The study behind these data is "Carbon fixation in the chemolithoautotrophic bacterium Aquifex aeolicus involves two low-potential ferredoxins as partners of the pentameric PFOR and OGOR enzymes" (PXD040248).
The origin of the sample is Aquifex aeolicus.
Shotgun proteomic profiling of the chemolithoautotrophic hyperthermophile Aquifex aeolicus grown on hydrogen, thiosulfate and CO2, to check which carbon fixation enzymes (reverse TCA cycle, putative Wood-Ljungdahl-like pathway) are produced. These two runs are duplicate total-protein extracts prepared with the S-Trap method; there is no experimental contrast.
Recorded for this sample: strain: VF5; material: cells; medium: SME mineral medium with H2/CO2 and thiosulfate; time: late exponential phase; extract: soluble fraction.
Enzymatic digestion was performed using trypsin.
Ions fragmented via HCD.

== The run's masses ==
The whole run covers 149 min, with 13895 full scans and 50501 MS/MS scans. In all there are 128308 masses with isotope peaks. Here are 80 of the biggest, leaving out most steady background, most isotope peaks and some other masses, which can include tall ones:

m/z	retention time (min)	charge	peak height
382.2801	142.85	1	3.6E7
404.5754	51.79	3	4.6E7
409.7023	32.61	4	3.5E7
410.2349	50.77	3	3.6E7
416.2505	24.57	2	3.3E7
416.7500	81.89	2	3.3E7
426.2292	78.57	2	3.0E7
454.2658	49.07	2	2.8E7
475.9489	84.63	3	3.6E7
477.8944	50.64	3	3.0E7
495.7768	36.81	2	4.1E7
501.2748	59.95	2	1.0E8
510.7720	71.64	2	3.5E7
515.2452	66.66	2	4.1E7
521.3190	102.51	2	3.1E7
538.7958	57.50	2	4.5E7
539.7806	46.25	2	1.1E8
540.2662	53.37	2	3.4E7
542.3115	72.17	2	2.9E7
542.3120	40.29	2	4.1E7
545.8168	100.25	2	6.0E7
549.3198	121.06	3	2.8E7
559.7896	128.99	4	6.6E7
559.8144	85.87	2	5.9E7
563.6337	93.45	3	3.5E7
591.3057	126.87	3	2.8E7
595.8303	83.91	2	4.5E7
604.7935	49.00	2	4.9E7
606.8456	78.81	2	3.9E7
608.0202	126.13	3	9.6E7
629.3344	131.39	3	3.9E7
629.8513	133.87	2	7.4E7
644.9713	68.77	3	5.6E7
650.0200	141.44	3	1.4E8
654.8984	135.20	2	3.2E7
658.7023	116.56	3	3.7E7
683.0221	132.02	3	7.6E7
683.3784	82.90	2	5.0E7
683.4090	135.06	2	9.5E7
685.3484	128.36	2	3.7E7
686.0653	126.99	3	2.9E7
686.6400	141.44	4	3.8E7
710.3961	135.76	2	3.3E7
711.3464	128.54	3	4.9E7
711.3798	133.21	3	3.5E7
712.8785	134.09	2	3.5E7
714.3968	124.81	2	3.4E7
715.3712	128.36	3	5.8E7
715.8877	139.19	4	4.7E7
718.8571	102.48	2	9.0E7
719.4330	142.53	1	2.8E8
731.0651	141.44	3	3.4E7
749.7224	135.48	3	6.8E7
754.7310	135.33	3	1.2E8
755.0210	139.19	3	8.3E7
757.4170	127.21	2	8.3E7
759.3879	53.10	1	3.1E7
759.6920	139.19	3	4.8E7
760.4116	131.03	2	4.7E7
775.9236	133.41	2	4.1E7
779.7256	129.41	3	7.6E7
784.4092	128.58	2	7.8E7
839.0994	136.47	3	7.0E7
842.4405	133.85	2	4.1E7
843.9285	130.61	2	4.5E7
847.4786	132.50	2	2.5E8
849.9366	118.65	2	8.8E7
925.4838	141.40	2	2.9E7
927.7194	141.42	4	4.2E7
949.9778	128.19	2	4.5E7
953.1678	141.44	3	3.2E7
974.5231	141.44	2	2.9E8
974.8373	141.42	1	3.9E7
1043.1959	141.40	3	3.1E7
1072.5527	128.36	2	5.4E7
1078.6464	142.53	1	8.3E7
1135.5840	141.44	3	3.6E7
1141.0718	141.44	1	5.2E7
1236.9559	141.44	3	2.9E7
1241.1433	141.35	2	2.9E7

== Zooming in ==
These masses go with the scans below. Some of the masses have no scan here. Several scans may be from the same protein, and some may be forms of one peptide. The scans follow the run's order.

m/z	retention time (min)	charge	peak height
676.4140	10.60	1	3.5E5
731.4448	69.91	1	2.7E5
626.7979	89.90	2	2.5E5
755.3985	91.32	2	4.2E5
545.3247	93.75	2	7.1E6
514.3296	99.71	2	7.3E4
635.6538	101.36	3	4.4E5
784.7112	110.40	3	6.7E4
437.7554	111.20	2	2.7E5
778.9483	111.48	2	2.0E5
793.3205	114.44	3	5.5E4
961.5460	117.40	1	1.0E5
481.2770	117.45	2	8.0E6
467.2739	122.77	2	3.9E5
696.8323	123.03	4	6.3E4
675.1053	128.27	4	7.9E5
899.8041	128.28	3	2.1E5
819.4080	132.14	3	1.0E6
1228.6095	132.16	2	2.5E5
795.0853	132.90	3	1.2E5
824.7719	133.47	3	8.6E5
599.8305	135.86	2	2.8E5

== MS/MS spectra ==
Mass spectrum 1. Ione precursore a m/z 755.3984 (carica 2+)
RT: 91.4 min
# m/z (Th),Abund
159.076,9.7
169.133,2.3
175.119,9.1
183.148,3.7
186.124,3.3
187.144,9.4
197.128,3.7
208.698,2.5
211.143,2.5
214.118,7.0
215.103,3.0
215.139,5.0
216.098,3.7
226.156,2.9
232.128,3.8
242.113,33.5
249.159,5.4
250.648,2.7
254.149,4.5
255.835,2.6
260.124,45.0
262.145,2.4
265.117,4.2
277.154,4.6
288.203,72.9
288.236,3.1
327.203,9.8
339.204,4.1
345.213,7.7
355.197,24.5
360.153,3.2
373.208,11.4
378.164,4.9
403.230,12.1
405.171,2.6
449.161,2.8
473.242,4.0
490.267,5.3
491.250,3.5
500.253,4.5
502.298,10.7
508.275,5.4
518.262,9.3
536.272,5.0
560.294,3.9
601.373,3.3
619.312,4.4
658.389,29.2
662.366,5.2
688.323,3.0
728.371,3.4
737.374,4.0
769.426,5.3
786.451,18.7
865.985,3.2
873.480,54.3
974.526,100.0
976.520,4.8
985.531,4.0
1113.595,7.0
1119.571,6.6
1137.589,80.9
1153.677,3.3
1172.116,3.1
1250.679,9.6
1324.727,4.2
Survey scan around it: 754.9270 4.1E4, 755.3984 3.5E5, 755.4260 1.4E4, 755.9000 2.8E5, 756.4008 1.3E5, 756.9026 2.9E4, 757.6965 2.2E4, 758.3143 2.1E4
Putative peptide: TGTLYTSQGVVDIR
Confidence: 99%
Close rivals: none
Source protein: Queuine tRNA-ribosyltransferase (tgt, O67331)
Annotation: 974.526 -> y9 | 1137.589 -> y10 | 288.203 -> y2 | 873.480 -> y8 | 260.124 -> b3 | 242.113 -> b3-H2O | 658.389 -> y6 | 355.197 -> b4-H2O | 786.451 -> y7 | 403.230 -> y3 | 373.208 -> b4 | 502.298 -> y4 | 159.076 -> b2 | 1250.679 -> y11 | 187.144 -> int TL-CO | 518.262 -> b5-H2O | 175.119 -> y1 | 345.213 -> a4 | 1119.571 -> y10-H2O | 249.159 -> int LY-CO | 508.275 -> a5 | 769.426 -> y7-NH3 | 215.139 -> int TL | 536.272 -> b5 | 277.154 -> int LY | 619.312 -> b6-H2O | 265.117 -> int YT | 560.294 -> y10-H2O^2 | 232.128 -> a3 | 197.128 -> int TL-H2O | 216.098 -> int SQ | 601.373 -> y5 | 215.103 -> int VD

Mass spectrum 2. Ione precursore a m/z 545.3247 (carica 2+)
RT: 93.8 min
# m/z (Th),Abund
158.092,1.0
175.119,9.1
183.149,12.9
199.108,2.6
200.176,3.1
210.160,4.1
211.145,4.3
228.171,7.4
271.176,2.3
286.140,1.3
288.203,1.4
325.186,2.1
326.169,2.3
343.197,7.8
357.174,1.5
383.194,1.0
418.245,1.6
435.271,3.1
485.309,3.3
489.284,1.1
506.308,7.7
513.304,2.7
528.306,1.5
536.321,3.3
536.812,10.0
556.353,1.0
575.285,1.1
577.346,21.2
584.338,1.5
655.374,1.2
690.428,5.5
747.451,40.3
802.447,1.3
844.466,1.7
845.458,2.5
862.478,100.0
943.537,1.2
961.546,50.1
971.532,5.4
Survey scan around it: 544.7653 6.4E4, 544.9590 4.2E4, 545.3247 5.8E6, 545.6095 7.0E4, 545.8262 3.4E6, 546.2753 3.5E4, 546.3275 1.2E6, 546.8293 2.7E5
Putative peptide: KVDGLAAFLR
Confidence: 99%
Close rivals: none
Source protein: Uncharacterized protein (aq_199, O66578)
Annotation: 862.478 -> y8 | 961.546 -> y9 | 747.451 -> y7 | 577.346 -> y5 | 536.812 -> prec-NH3^2 | 175.119 -> y1 | 343.197 -> b3 | 506.308 -> y4 | 228.171 -> b2 | 690.428 -> y6 | 211.145 -> b2-NH3 | 210.160 -> b2-H2O | 485.309 -> a5 | 536.321 -> prec-H2O^2 | 435.271 -> y3 | 200.176 -> a2 | 513.304 -> b5 | 845.458 -> y8-NH3 | 271.176 -> y2-NH3 | 326.169 -> b3-NH3 | 325.186 -> b3-H2O | 844.466 -> y8-H2O | 418.245 -> y3-NH3 | 357.174 -> int DGLA | 584.338 -> b6 | 288.203 -> y2 | 802.447 -> b8 | 286.140 -> int DGL | 943.537 -> y9-H2O | 655.374 -> b7 | 489.284 -> y4-NH3 | 383.194 -> b4-NH3 | 158.092 -> y1-NH3

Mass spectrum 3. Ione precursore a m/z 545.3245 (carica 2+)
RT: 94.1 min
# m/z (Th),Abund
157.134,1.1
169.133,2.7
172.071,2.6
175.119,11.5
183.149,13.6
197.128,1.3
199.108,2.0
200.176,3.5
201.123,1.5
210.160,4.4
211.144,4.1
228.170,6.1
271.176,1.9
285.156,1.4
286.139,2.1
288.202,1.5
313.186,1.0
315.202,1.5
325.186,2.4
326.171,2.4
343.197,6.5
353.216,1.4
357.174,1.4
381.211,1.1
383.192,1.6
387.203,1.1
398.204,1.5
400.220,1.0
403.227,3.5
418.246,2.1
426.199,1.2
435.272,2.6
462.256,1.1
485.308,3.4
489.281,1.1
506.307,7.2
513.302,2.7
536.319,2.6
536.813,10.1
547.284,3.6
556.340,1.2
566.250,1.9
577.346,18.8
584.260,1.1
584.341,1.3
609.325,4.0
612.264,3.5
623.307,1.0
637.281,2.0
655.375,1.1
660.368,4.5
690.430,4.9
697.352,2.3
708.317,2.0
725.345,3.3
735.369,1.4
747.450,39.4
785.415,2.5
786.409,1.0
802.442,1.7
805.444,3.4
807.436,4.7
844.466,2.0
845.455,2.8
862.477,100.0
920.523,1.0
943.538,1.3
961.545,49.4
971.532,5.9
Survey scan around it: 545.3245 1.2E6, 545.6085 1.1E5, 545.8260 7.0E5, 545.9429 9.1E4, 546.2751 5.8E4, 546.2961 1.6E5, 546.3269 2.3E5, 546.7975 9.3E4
The same precursor as scan 2 and at about the same time. Shared peaks include scan 2's y2, y3, y4, y5, y6, y7, y8 and y9.
Putative peptide: KVDGLAAFLR
Confidence: 99%
Close rivals: none
Source protein: Uncharacterized protein (aq_199, O66578)
Annotation: 862.477 -> y8 | 961.545 -> y9 | 747.450 -> y7 | 577.346 -> y5 | 175.119 -> y1 | 536.813 -> prec-NH3^2 | 506.307 -> y4 | 343.197 -> b3 | 228.170 -> b2 | 690.430 -> y6 | 210.160 -> b2-H2O | 211.144 -> b2-NH3 | 200.176 -> a2 | 485.308 -> a5 | 845.455 -> y8-NH3 | 513.302 -> b5 | 536.319 -> prec-H2O^2 | 435.272 -> y3 | 785.415 -> b8-NH3 | 325.186 -> b3-H2O | 326.171 -> b3-NH3 | 286.139 -> int DGL | 418.246 -> y3-NH3 | 844.466 -> y8-H2O | 271.176 -> y2-NH3 | 802.442 -> b8 | 383.192 -> b4-NH3 | 288.202 -> y2 | 315.202 -> a3 | 357.174 -> int DGLA | 584.341 -> b6 | 943.538 -> y9-H2O | 655.375 -> b7 | 489.281 -> y4-NH3 | 400.220 -> b4 | 313.186 -> int GLAA
Likely co-fragmented peptide: GNLFISVADR, charge 2, m/z 546.30; its peaks: 172.071 -> b2 | 285.156 -> b3 | 547.284 -> y5 | 660.368 -> y6 | 807.436 -> y7 | 920.523 -> y8

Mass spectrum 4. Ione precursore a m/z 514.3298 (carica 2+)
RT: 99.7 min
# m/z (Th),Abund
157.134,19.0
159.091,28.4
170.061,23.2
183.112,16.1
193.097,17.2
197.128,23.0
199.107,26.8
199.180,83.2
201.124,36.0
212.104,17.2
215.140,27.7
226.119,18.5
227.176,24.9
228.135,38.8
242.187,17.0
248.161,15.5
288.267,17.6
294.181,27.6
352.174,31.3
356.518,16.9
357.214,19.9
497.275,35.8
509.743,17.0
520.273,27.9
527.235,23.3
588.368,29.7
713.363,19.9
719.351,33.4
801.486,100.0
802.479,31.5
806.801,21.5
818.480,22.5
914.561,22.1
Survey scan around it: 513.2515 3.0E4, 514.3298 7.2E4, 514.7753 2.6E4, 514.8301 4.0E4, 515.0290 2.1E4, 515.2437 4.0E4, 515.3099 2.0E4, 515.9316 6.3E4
Putative peptide: ILNVINLTK
Confidence: 65%
Close rivals: none
Source protein: Endonuclease MutS2 (mutS2, O67287), if the peptide is right
Annotation: 801.486 -> y7 | 199.180 -> a2 | 588.368 -> y5 | 227.176 -> b2 | 914.561 -> y8 | 248.161 -> y2

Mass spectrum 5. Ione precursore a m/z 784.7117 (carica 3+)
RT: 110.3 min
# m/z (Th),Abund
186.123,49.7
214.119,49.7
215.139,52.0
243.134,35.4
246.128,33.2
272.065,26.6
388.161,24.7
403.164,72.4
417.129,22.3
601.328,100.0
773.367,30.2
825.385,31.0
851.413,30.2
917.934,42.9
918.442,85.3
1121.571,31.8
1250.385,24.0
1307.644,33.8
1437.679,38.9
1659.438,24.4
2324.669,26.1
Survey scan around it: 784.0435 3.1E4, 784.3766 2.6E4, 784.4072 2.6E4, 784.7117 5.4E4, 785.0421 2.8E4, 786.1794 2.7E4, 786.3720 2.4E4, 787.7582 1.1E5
Putative peptide: IEC[+57.0215]INANVEWNDYKPISER selected as M+2
Confidence: 90%
Close rivals: none
Source protein: Calcineurin-like phosphoesterase domain-containing protein (aq_1666, O67582)
Annotation: 601.328 -> y5 | 918.442 -> y15^2 13C | 403.164 -> b3 | 215.139 -> a2 | 186.123 -> int NV-CO | 214.119 -> int NV | 917.934 -> y15^2 | 243.134 -> b2 | 1307.644 -> y10 | 1121.571 -> y9 | 825.385 -> y13^2

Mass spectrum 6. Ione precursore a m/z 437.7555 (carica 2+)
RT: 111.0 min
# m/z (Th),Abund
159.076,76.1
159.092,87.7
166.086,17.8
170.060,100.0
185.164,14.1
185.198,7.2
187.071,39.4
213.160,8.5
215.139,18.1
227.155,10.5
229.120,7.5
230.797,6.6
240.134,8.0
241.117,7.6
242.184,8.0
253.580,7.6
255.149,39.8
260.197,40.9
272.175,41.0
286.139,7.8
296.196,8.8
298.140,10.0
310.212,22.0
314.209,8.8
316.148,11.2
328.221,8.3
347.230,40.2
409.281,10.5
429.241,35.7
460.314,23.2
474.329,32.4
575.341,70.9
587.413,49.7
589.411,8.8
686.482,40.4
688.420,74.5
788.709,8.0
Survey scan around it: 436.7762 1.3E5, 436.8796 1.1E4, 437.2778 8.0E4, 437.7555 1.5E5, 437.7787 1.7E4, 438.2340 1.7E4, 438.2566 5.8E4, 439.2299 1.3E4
Putative peptide: WLDISLK
Confidence: 98%
Close rivals: none
Source protein: Probable nicotinate-nucleotide pyrophosphorylase [carboxylating] (nadC, O67029)
Annotation: 159.092 -> imm(W) | 688.420 -> y6 | 575.341 -> y5 | 272.175 -> a2 | 260.197 -> y2 | 347.230 -> y3 | 429.241 -> prec-NH3^2 | 460.314 -> y4 | 316.148 -> int DIS | 298.140 -> int DIS-H2O | 296.196 -> int ISL-H2O | 314.209 -> int ISL | 229.120 -> int LD

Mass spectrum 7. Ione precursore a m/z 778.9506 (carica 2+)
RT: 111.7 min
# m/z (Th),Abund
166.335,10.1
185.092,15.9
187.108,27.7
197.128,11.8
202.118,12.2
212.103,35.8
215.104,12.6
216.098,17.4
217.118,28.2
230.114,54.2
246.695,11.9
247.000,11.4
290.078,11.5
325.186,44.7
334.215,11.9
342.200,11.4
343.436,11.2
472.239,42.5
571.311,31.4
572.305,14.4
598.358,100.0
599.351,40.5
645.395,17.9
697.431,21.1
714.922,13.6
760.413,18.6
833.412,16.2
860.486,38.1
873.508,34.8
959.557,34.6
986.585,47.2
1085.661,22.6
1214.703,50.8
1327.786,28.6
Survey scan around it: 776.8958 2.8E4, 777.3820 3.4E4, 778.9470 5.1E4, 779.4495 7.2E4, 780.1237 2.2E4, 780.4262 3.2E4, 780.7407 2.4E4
Putative peptide: [+57.0215]-ATIEVIIDKELQK
Confidence: 75%
Close rivals: none
Source protein: Uncharacterized protein (aq_199, O66578), if the peptide is right
Annotation: 230.114 -> b2 | 1214.703 -> y10 | 986.585 -> y8 | 325.186 -> b3-H2O | 472.239 -> b4 | 212.103 -> b2-H2O | 873.508 -> y7 | 571.311 -> b5 | 1327.786 -> y11 | 1085.661 -> y9 | 645.395 -> y5 | 714.922 -> y12^2 | 202.118 -> a2

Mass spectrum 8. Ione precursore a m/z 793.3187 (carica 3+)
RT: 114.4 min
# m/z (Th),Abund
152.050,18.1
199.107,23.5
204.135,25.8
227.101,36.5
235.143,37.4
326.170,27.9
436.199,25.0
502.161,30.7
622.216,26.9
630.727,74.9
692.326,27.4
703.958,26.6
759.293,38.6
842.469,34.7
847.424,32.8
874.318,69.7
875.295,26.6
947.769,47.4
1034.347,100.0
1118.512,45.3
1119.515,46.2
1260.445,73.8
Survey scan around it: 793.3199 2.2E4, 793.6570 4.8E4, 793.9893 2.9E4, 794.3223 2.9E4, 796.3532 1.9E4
Putative peptide: WKEDFSPLDPEC[+57.0215]DC[+57.0215]YTC[+57.0215]R
Confidence: 90%
Close rivals: none
Source protein: Queuine tRNA-ribosyltransferase (tgt, O67331)
Annotation: 1034.347 -> y7 | 630.727 -> y9^2 | 1260.445 -> y9 | 874.318 -> y6 | 1119.515 -> b9 13C | 1118.512 -> b9 | 759.293 -> y5 | 227.101 -> int PE | 502.161 -> int DPEC[+57.0215] | 326.170 -> int PLD | 622.216 -> y9-NH3^2 | 436.199 -> y3 | 199.107 -> int PE-CO

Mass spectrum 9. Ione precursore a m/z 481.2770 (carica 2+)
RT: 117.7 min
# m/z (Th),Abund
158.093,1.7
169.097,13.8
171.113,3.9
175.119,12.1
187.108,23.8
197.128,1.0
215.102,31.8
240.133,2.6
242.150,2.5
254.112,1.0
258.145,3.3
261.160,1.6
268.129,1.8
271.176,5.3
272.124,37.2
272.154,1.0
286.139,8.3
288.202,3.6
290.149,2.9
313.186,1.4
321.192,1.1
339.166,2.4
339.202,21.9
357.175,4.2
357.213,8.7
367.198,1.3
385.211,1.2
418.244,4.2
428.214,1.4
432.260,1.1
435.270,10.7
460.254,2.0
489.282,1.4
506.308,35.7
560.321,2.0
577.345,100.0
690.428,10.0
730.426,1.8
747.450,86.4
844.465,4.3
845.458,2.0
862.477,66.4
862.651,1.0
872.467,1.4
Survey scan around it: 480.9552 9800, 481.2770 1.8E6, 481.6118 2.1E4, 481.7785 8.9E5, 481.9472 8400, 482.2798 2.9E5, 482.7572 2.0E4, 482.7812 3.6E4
Relative to scan 3, the neutral mass is about 128.09 Da lighter. Shared peaks include that scan's y1, y2, y3, y4, y5, y6, y7 and y8. Shifted by that mass: scan 3's b3 to 215.102 (b2 here), b4 to 272.124 (b3 here), b5 to 385.211 (b4 here).
Putative peptide: VDGLAAFLR
Confidence: 99%
Close rivals: none
Source protein: Uncharacterized protein (aq_199, O66578)
Annotation: 577.345 -> y5 | 747.450 -> y7 | 862.477 -> y8 | 272.124 -> b3 | 506.308 -> y4 | 215.102 -> b2 | 187.108 -> a2 | 175.119 -> y1 | 435.270 -> y3 | 690.428 -> y6 | 357.213 -> a4 | 286.139 -> int DGL | 271.176 -> y2-NH3 | 844.465 -> y8-H2O | 357.175 -> int DGLA | 418.244 -> y3-NH3 | 171.113 -> int GL | 288.202 -> y2 | 290.149 -> int AAF | 242.150 -> int GLA | 845.458 -> y8-NH3 | 560.321 -> y5-NH3 | 730.426 -> y7-NH3 | 158.093 -> y1-NH3 | 261.160 -> int FL | 313.186 -> int GLAA | 489.282 -> y4-NH3 | 367.198 -> b4-H2O | 385.211 -> b4 | 254.112 -> b3-H2O

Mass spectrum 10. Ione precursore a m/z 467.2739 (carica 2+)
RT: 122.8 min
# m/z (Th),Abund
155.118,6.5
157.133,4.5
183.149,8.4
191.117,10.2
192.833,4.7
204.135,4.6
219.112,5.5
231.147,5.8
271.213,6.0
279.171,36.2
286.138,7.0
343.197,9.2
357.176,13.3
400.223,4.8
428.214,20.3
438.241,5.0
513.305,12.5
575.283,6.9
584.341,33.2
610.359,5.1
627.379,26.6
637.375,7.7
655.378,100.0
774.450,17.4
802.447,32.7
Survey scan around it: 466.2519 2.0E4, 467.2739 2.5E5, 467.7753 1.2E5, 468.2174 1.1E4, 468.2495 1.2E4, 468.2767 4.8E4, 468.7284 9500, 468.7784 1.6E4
Against scan 3, the neutral mass is about 156.10 Da lighter. The peaks in common include scan 3's b3, b4, b5, b6, b7 and b8. Moved by the same mass: that scan's y3 to 279.171 (y2 here).
Putative peptide: KVDGLAAFL
Confidence: 99%
Close rivals: none
Source protein: Uncharacterized protein (aq_199, O66578)
Annotation: 655.378 -> b7 | 279.171 -> y2 | 584.341 -> b6 | 802.447 -> b8 | 627.379 -> a7 | 774.450 -> a8 | 357.176 -> int DGLA | 513.305 -> b5 | 191.117 -> int AF-CO | 343.197 -> b3 | 286.138 -> int DGL | 219.112 -> int AF | 400.223 -> b4

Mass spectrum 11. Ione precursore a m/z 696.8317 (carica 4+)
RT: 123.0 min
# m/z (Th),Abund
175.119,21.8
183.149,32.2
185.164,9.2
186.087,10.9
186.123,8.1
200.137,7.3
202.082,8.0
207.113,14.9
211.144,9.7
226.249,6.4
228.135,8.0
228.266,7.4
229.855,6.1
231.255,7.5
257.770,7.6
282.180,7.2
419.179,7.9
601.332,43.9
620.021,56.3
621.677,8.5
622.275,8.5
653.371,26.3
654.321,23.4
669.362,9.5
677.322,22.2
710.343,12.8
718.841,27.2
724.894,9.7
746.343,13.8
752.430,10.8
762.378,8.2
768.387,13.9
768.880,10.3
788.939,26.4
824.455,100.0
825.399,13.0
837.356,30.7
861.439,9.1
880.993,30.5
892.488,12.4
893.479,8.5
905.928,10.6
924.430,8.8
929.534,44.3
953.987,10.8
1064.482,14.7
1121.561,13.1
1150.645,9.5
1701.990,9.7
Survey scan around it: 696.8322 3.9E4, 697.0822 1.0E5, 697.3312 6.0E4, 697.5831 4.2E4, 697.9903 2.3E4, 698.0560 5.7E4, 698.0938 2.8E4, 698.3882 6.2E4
Putative peptide: DYRIEC[+57.0215]INANVEWNDYKPISER
Confidence: 99%
Close rivals: none
Source protein: Calcineurin-like phosphoesterase domain-containing protein (aq_1666, O67582)
Annotation: 601.332 -> y5 | 837.356 -> b6 | 718.841 -> y11^2 | 654.321 -> y10^2 | 677.322 -> b5 | 175.119 -> y1 | 1064.482 -> b8 | 768.387 -> y12^2 | 746.343 -> y18^3 | 1121.561 -> y9 | 825.399 -> y13^2 | 892.488 -> y7 | 419.179 -> b6^2

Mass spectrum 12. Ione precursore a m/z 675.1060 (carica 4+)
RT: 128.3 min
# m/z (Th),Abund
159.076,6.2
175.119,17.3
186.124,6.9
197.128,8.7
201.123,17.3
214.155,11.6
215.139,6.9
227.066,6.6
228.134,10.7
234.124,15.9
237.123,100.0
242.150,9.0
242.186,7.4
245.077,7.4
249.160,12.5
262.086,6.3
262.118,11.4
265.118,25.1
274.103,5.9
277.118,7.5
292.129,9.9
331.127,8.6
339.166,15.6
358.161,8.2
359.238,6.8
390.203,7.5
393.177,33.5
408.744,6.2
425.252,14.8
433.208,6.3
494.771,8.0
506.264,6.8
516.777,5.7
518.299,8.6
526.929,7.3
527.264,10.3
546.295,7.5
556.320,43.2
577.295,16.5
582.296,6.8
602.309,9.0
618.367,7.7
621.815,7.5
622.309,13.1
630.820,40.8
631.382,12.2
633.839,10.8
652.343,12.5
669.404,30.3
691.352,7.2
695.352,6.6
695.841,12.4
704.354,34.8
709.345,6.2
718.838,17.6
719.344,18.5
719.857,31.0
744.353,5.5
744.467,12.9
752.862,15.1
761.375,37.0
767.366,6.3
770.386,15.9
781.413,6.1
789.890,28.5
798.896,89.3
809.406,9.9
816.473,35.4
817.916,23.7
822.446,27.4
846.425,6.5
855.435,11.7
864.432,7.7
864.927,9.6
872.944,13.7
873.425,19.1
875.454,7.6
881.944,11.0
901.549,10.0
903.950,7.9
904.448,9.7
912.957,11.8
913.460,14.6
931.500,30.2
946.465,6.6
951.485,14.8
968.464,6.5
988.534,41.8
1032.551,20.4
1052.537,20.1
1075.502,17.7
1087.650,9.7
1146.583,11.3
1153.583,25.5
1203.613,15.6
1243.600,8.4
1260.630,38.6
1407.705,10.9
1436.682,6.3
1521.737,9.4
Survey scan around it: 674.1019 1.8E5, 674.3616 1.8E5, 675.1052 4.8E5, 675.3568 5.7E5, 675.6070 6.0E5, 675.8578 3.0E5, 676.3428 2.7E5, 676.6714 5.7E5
Putative peptide: LKEFLLEDIGTGDITTEGIYRGEK
Confidence: 99%
Close rivals: none
Source protein: Probable nicotinate-nucleotide pyrophosphorylase [carboxylating] (nadC, O67029)
Annotation: 798.896 -> y15^2 | 988.534 -> b8 | 761.375 -> y14-H2O^2 | 719.857 -> y13^2 | 789.890 -> y15-H2O^2 | 822.446 -> y7 | 1153.583 -> y10 | 1052.537 -> y9 | 577.295 -> y10^2 | 770.386 -> y14^2 | 951.485 -> y8 | 913.460 -> y17^2 13C | 744.467 -> b6 | 652.343 -> y5 | 631.382 -> b5 | 912.957 -> y17^2 | 855.435 -> y16^2 | 633.839 -> y11^2 | 904.448 -> y17-NH3^2 | 518.299 -> b4 | 331.127 -> int GTGD | 358.161 -> int LED | 494.771 -> b8^2 | 903.950 -> y17-H2O^2 | 390.203 -> int EFL | 242.186 -> b2 | 691.352 -> y12^2 | 968.464 -> y18-H2O^2 | 846.425 -> y16-H2O^2 | 274.103 -> int TGD

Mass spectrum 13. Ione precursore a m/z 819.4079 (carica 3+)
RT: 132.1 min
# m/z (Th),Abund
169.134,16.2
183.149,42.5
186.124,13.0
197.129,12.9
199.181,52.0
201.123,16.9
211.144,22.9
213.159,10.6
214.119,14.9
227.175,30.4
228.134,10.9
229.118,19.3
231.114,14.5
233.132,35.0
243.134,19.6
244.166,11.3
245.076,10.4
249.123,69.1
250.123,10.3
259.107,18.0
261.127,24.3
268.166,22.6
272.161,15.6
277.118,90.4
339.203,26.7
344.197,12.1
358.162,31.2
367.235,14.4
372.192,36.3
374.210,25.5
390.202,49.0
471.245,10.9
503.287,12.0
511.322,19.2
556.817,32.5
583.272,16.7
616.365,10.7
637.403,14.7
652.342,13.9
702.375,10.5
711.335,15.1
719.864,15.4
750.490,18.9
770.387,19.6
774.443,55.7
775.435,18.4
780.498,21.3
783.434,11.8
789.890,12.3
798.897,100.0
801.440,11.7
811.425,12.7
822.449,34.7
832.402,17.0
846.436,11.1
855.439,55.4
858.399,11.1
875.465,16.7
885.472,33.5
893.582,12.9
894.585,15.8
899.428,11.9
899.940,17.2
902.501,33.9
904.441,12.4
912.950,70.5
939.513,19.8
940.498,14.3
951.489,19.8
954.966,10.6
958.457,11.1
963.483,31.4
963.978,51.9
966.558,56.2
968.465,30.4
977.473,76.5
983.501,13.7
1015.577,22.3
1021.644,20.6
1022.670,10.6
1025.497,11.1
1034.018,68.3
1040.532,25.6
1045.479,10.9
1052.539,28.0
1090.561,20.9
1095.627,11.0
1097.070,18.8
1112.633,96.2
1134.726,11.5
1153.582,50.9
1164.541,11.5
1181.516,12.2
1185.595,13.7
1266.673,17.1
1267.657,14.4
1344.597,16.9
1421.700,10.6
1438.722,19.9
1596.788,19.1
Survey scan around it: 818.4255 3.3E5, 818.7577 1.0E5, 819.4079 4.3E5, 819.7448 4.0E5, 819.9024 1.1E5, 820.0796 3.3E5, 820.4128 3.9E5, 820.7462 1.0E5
Compared with scan 12, the neutral mass is about 241.19 Da lighter. Shared peaks include scan 12's y8, y9, y10, y13^2, y14^2, y15^2, y16^2 and y17^2.
Putative peptide: EFLLEDIGTGDITTEGIYRGEK
Confidence: 99%
Close rivals: none
Source protein: Probable nicotinate-nucleotide pyrophosphorylase [carboxylating] (nadC, O67029)
Annotation: 798.897 -> y15^2 | 277.118 -> b2 | 977.473 -> y18^2 | 912.950 -> y17^2 | 249.123 -> a2 | 1034.018 -> y19^2 | 855.439 -> y16^2 | 199.181 -> int LL-CO | 1153.582 -> y10 | 390.202 -> b3 | 372.192 -> b3-H2O | 822.449 -> y7 | 358.162 -> int LED | 227.175 -> int LL | 968.465 -> y18-H2O^2 | 1052.539 -> y9 | 374.210 -> y6-H2O^2 | 1090.561 -> y20^2 | 1438.722 -> y13 | 951.489 -> y8 | 770.387 -> y14^2 | 243.134 -> int LE | 229.118 -> int DI | 1596.788 -> y15 | 259.107 -> b2-H2O | 1266.673 -> y11 | 201.123 -> int DI-CO | 272.161 -> int IGT | 719.864 -> y13^2 | 652.342 -> y5 | 904.441 -> y17-NH3^2 | 789.890 -> y15-H2O^2 | 503.287 -> b4 | 846.436 -> y16-H2O^2 | 1025.497 -> y19-NH3^2 | 471.245 -> int LLED | 1421.700 -> y13-NH3 | 245.076 -> int ED

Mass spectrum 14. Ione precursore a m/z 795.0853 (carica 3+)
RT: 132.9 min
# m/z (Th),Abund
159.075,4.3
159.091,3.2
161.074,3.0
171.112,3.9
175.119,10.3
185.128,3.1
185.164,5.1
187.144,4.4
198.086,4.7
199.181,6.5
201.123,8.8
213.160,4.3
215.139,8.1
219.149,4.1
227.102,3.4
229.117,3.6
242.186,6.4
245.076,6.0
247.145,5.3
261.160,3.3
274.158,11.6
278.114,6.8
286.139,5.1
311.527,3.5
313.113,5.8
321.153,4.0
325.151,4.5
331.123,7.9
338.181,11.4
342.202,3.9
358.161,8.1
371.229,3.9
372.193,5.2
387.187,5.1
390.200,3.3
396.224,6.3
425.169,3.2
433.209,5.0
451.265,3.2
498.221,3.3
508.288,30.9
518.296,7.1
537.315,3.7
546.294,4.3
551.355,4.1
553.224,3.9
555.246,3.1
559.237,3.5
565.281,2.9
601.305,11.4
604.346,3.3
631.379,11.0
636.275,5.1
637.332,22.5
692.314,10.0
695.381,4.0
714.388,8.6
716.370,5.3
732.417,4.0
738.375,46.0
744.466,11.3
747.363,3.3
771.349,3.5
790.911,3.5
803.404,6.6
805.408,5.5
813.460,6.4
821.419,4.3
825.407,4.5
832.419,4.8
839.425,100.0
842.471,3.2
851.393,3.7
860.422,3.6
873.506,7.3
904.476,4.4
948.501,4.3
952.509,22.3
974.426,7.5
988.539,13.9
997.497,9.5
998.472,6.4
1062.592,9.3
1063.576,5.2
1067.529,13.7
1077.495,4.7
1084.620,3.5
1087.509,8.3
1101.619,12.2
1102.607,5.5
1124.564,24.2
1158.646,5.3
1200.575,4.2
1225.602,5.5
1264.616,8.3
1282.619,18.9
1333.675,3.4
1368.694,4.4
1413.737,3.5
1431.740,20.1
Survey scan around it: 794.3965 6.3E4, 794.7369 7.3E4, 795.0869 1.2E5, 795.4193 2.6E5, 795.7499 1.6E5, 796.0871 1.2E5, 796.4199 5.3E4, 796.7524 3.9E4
Compared with scan 12, the neutral mass is about 314.16 Da lighter. Recurring here: that scan's b2, b4, b5, b6 and b8. Moved by the same mass: scan 12's y5 to 338.181 (y2 here), y7 to 508.288 (y4 here), y8 to 637.332 (y5 here), y9 to 738.375 (y6 here), y10 to 839.425 (y7 here).
Putative peptide: LKEFLLEDIGTGDITTEGIYR
Confidence: 99%
Close rivals: none
Source protein: Probable nicotinate-nucleotide pyrophosphorylase [carboxylating] (nadC, O67029)
Annotation: 839.425 -> y7 | 738.375 -> y6 | 508.288 -> y4 | 1124.564 -> y10 | 637.332 -> y5 | 952.509 -> y8 | 1431.740 -> b13 | 1282.619 -> y12 | 988.539 -> b8 | 1067.529 -> y9 | 1101.619 -> b9 | 338.181 -> y2 | 744.466 -> b6 | 631.379 -> b5 | 175.119 -> y1 | 201.123 -> int DI-CO | 1264.616 -> y12-H2O | 358.161 -> int LED | 215.139 -> int IT | 331.123 -> int GTGD | 873.506 -> b7 | 518.296 -> b4 | 242.186 -> b2 | 245.076 -> int ED | 1225.602 -> y11 | 716.370 -> b13^2 | 1158.646 -> b10 | 372.193 -> int EFL-H2O | 286.139 -> int DIG | 387.187 -> int DIGT | 187.144 -> int IT-CO | 159.075 -> int GT | 821.419 -> y7-H2O | 321.153 -> y2-NH3 | 371.229 -> b3 | 171.112 -> int IG | 229.117 -> int DI | 1413.737 -> b13-H2O | 747.363 -> y14-NH3^2 | 261.160 -> int FL | 390.200 -> int EFL | 451.265 -> y3

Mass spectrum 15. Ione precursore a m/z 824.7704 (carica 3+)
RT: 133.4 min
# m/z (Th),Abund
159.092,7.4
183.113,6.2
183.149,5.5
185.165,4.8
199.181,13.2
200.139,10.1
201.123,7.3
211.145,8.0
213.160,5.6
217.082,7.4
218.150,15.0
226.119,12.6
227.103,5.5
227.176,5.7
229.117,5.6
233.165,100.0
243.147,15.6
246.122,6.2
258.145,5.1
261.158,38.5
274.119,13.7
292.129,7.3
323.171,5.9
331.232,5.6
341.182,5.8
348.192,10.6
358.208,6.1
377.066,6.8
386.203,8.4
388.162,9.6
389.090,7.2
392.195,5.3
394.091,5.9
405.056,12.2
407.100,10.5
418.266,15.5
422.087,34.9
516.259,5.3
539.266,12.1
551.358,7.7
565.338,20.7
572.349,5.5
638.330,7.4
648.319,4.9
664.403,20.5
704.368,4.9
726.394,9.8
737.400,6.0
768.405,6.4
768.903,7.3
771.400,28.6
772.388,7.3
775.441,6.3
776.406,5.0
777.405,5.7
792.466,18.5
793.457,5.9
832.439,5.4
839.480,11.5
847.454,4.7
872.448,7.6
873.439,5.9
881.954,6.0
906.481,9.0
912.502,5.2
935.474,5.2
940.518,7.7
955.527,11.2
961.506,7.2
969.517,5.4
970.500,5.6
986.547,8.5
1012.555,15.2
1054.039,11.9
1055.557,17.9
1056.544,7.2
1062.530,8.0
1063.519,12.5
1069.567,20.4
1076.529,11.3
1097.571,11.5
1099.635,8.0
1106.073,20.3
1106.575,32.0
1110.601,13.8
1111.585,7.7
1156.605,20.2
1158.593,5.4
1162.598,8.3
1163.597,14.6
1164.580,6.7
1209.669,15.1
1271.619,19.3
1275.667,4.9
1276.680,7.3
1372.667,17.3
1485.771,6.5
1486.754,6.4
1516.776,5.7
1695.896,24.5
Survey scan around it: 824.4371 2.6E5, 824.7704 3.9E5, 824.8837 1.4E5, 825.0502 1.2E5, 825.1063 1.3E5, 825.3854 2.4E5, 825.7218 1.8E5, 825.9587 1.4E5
Putative peptide: FISWNKPILTDSGGYQVFSLAK selected as M+1
Confidence: 99%
Close rivals: none
Source protein: Queuine tRNA-ribosyltransferase (tgt, O67331)
Annotation: 233.165 -> a2 | 261.158 -> b2 | 1106.575 -> y20^2 13C | 1695.896 -> y16 | 565.338 -> y5 | 664.403 -> y6 | 1069.567 -> y10 | 1106.073 -> y20^2 | 1156.605 -> y11 | 1271.619 -> y12 | 792.466 -> y7 | 1372.667 -> y13 | 243.147 -> b2-H2O | 418.266 -> y4 | 1012.555 -> y9 | 218.150 -> y2 | 274.119 -> int SW | 199.181 -> int IL-CO | 1054.039 -> y19-NH3^2 | 1097.571 -> y20-NH3^2 | 955.527 -> y8 | 348.192 -> b3 | 200.139 -> y2-H2O | 388.162 -> int SWN | 986.547 -> b8 | 1162.598 -> y21^2 | 1099.635 -> b9 | 211.145 -> int PI | 1062.530 -> b19-NH3^2 | 217.082 -> int TD | 159.092 -> imm(W) | 292.129 -> int YQ | 201.123 -> y2-NH3 | 1485.771 -> y14 | 775.441 -> y7-NH3 | 246.122 -> int SW-CO | 1516.776 -> b14 | 777.405 -> b6 13C | 227.176 -> int IL | 331.232 -> y3 | 183.149 -> int PI-CO | 969.517 -> y18^2 | 516.259 -> b4-H2O | 912.502 -> y17^2 | 776.406 -> b6 | 648.319 -> b5

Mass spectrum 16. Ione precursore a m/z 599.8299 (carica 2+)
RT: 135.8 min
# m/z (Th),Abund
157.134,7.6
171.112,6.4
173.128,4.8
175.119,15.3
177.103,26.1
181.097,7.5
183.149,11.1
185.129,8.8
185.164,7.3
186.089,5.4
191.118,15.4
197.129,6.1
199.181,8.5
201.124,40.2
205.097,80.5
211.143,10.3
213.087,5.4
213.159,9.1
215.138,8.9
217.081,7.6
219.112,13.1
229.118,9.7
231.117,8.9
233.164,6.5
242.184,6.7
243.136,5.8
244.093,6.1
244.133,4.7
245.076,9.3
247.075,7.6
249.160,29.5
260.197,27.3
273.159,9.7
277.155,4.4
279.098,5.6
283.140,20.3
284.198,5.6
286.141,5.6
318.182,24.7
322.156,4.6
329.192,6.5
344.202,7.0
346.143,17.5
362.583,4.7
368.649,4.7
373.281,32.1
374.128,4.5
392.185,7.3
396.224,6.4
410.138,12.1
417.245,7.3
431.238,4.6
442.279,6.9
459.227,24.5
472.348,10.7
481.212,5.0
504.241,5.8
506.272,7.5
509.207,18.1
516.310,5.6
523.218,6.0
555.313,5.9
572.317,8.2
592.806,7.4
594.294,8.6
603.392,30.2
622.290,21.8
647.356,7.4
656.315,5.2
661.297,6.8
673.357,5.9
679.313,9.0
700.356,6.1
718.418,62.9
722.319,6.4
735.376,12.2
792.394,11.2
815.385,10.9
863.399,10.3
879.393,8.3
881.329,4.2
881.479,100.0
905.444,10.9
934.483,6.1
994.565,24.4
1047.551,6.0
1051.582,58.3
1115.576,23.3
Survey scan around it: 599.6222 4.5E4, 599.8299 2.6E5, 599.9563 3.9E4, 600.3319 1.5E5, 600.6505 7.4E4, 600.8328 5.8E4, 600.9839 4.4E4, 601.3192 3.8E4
Putative peptide: FGLYDMVLIK
Confidence: 99%
Close rivals: none
Source protein: Probable nicotinate-nucleotide pyrophosphorylase [carboxylating] (nadC, O67029)
Annotation: 881.479 -> y7 | 205.097 -> b2 | 718.418 -> y6 | 1051.582 -> y9 | 373.281 -> y3 | 603.392 -> y5 | 249.160 -> int LY-CO | 260.197 -> y2 | 177.103 -> a2 | 318.182 -> b3 | 459.227 -> int DMVL | 994.565 -> y8 | 509.207 -> int YDMV | 346.143 -> int DMV | 410.138 -> int YDM | 472.348 -> y4 | 213.159 -> int VL | 231.117 -> int MV | 247.075 -> int DM | 392.185 -> int LYD | 185.164 -> int VL-CO | 344.202 -> int MVL | 171.112 -> int GL | 523.218 -> int LYDM | 279.098 -> int YD | 277.155 -> int LY
Likely co-fragmented peptide: AFAPGQIPLEEMVELR, charge 3, m/z 600.65; its peaks: 175.119 -> y1 | 219.112 -> b2 | 417.245 -> y3 | 516.310 -> y4 | 647.356 -> y5 | 905.444 -> y7 | 1115.576 -> y9

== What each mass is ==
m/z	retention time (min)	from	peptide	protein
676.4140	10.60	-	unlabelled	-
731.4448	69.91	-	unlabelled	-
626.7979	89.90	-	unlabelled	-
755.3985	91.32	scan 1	TGTLYTSQGVVDIR	tgt
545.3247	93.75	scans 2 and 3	KVDGLAAFLR	Uncharacterized protein (O66578)
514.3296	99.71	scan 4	ILNVINLTK (uncertain)	mutS2, if the peptide is right
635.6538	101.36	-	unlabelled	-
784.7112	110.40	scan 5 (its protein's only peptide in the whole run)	IEC[+57.0215]INANVEWNDYKPISER selected as M+2	Calcineurin-like phosphoesterase domain-containing protein (O67582) (rests on one peptide)
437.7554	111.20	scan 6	WLDISLK	nadC
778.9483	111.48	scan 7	[+57.0215]-ATIEVIIDKELQK (uncertain)	Uncharacterized protein (O66578), if the peptide is right
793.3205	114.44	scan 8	WKEDFSPLDPEC[+57.0215]DC[+57.0215]YTC[+57.0215]R	tgt
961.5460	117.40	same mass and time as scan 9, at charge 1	VDGLAAFLR	Uncharacterized protein (O66578)
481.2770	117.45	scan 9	VDGLAAFLR	Uncharacterized protein (O66578)
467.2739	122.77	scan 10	KVDGLAAFL	Uncharacterized protein (O66578)
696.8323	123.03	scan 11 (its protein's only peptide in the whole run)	DYRIEC[+57.0215]INANVEWNDYKPISER	Calcineurin-like phosphoesterase domain-containing protein (O67582) (rests on one peptide)
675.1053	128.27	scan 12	LKEFLLEDIGTGDITTEGIYRGEK	nadC
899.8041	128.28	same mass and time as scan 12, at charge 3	LKEFLLEDIGTGDITTEGIYRGEK	nadC
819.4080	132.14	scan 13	EFLLEDIGTGDITTEGIYRGEK	nadC
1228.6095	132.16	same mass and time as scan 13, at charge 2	EFLLEDIGTGDITTEGIYRGEK	nadC
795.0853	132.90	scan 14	LKEFLLEDIGTGDITTEGIYR	nadC
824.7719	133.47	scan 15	FISWNKPILTDSGGYQVFSLAK selected as M+1	tgt
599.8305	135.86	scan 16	FGLYDMVLIK	nadC

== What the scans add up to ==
- Scans 1, 8 and 15: 3 peptides of Queuine tRNA-ribosyltransferase (tgt, O67331). These scans cover residues 80-101, 283-296 and 300-317 of its 378 residues.
- Scans 2, 3, 9 and 10: 3 peptides of Uncharacterized protein (aq_199, O66578). These scans cover residues 395-404 of its 407 residues. Scan 7 may belong here too.
- Scans 5 and 11: 2 peptides of Calcineurin-like phosphoesterase domain-containing protein (aq_1666, O67582). These scans cover residues 159-180 of its 193 residues.
- Scans 6, 12, 13, 14 and 16: 5 peptides of Probable nicotinate-nucleotide pyrophosphorylase [carboxylating] (nadC, O67029). These scans cover residues 10-33, 153-162 and 266-272 of its 274 residues.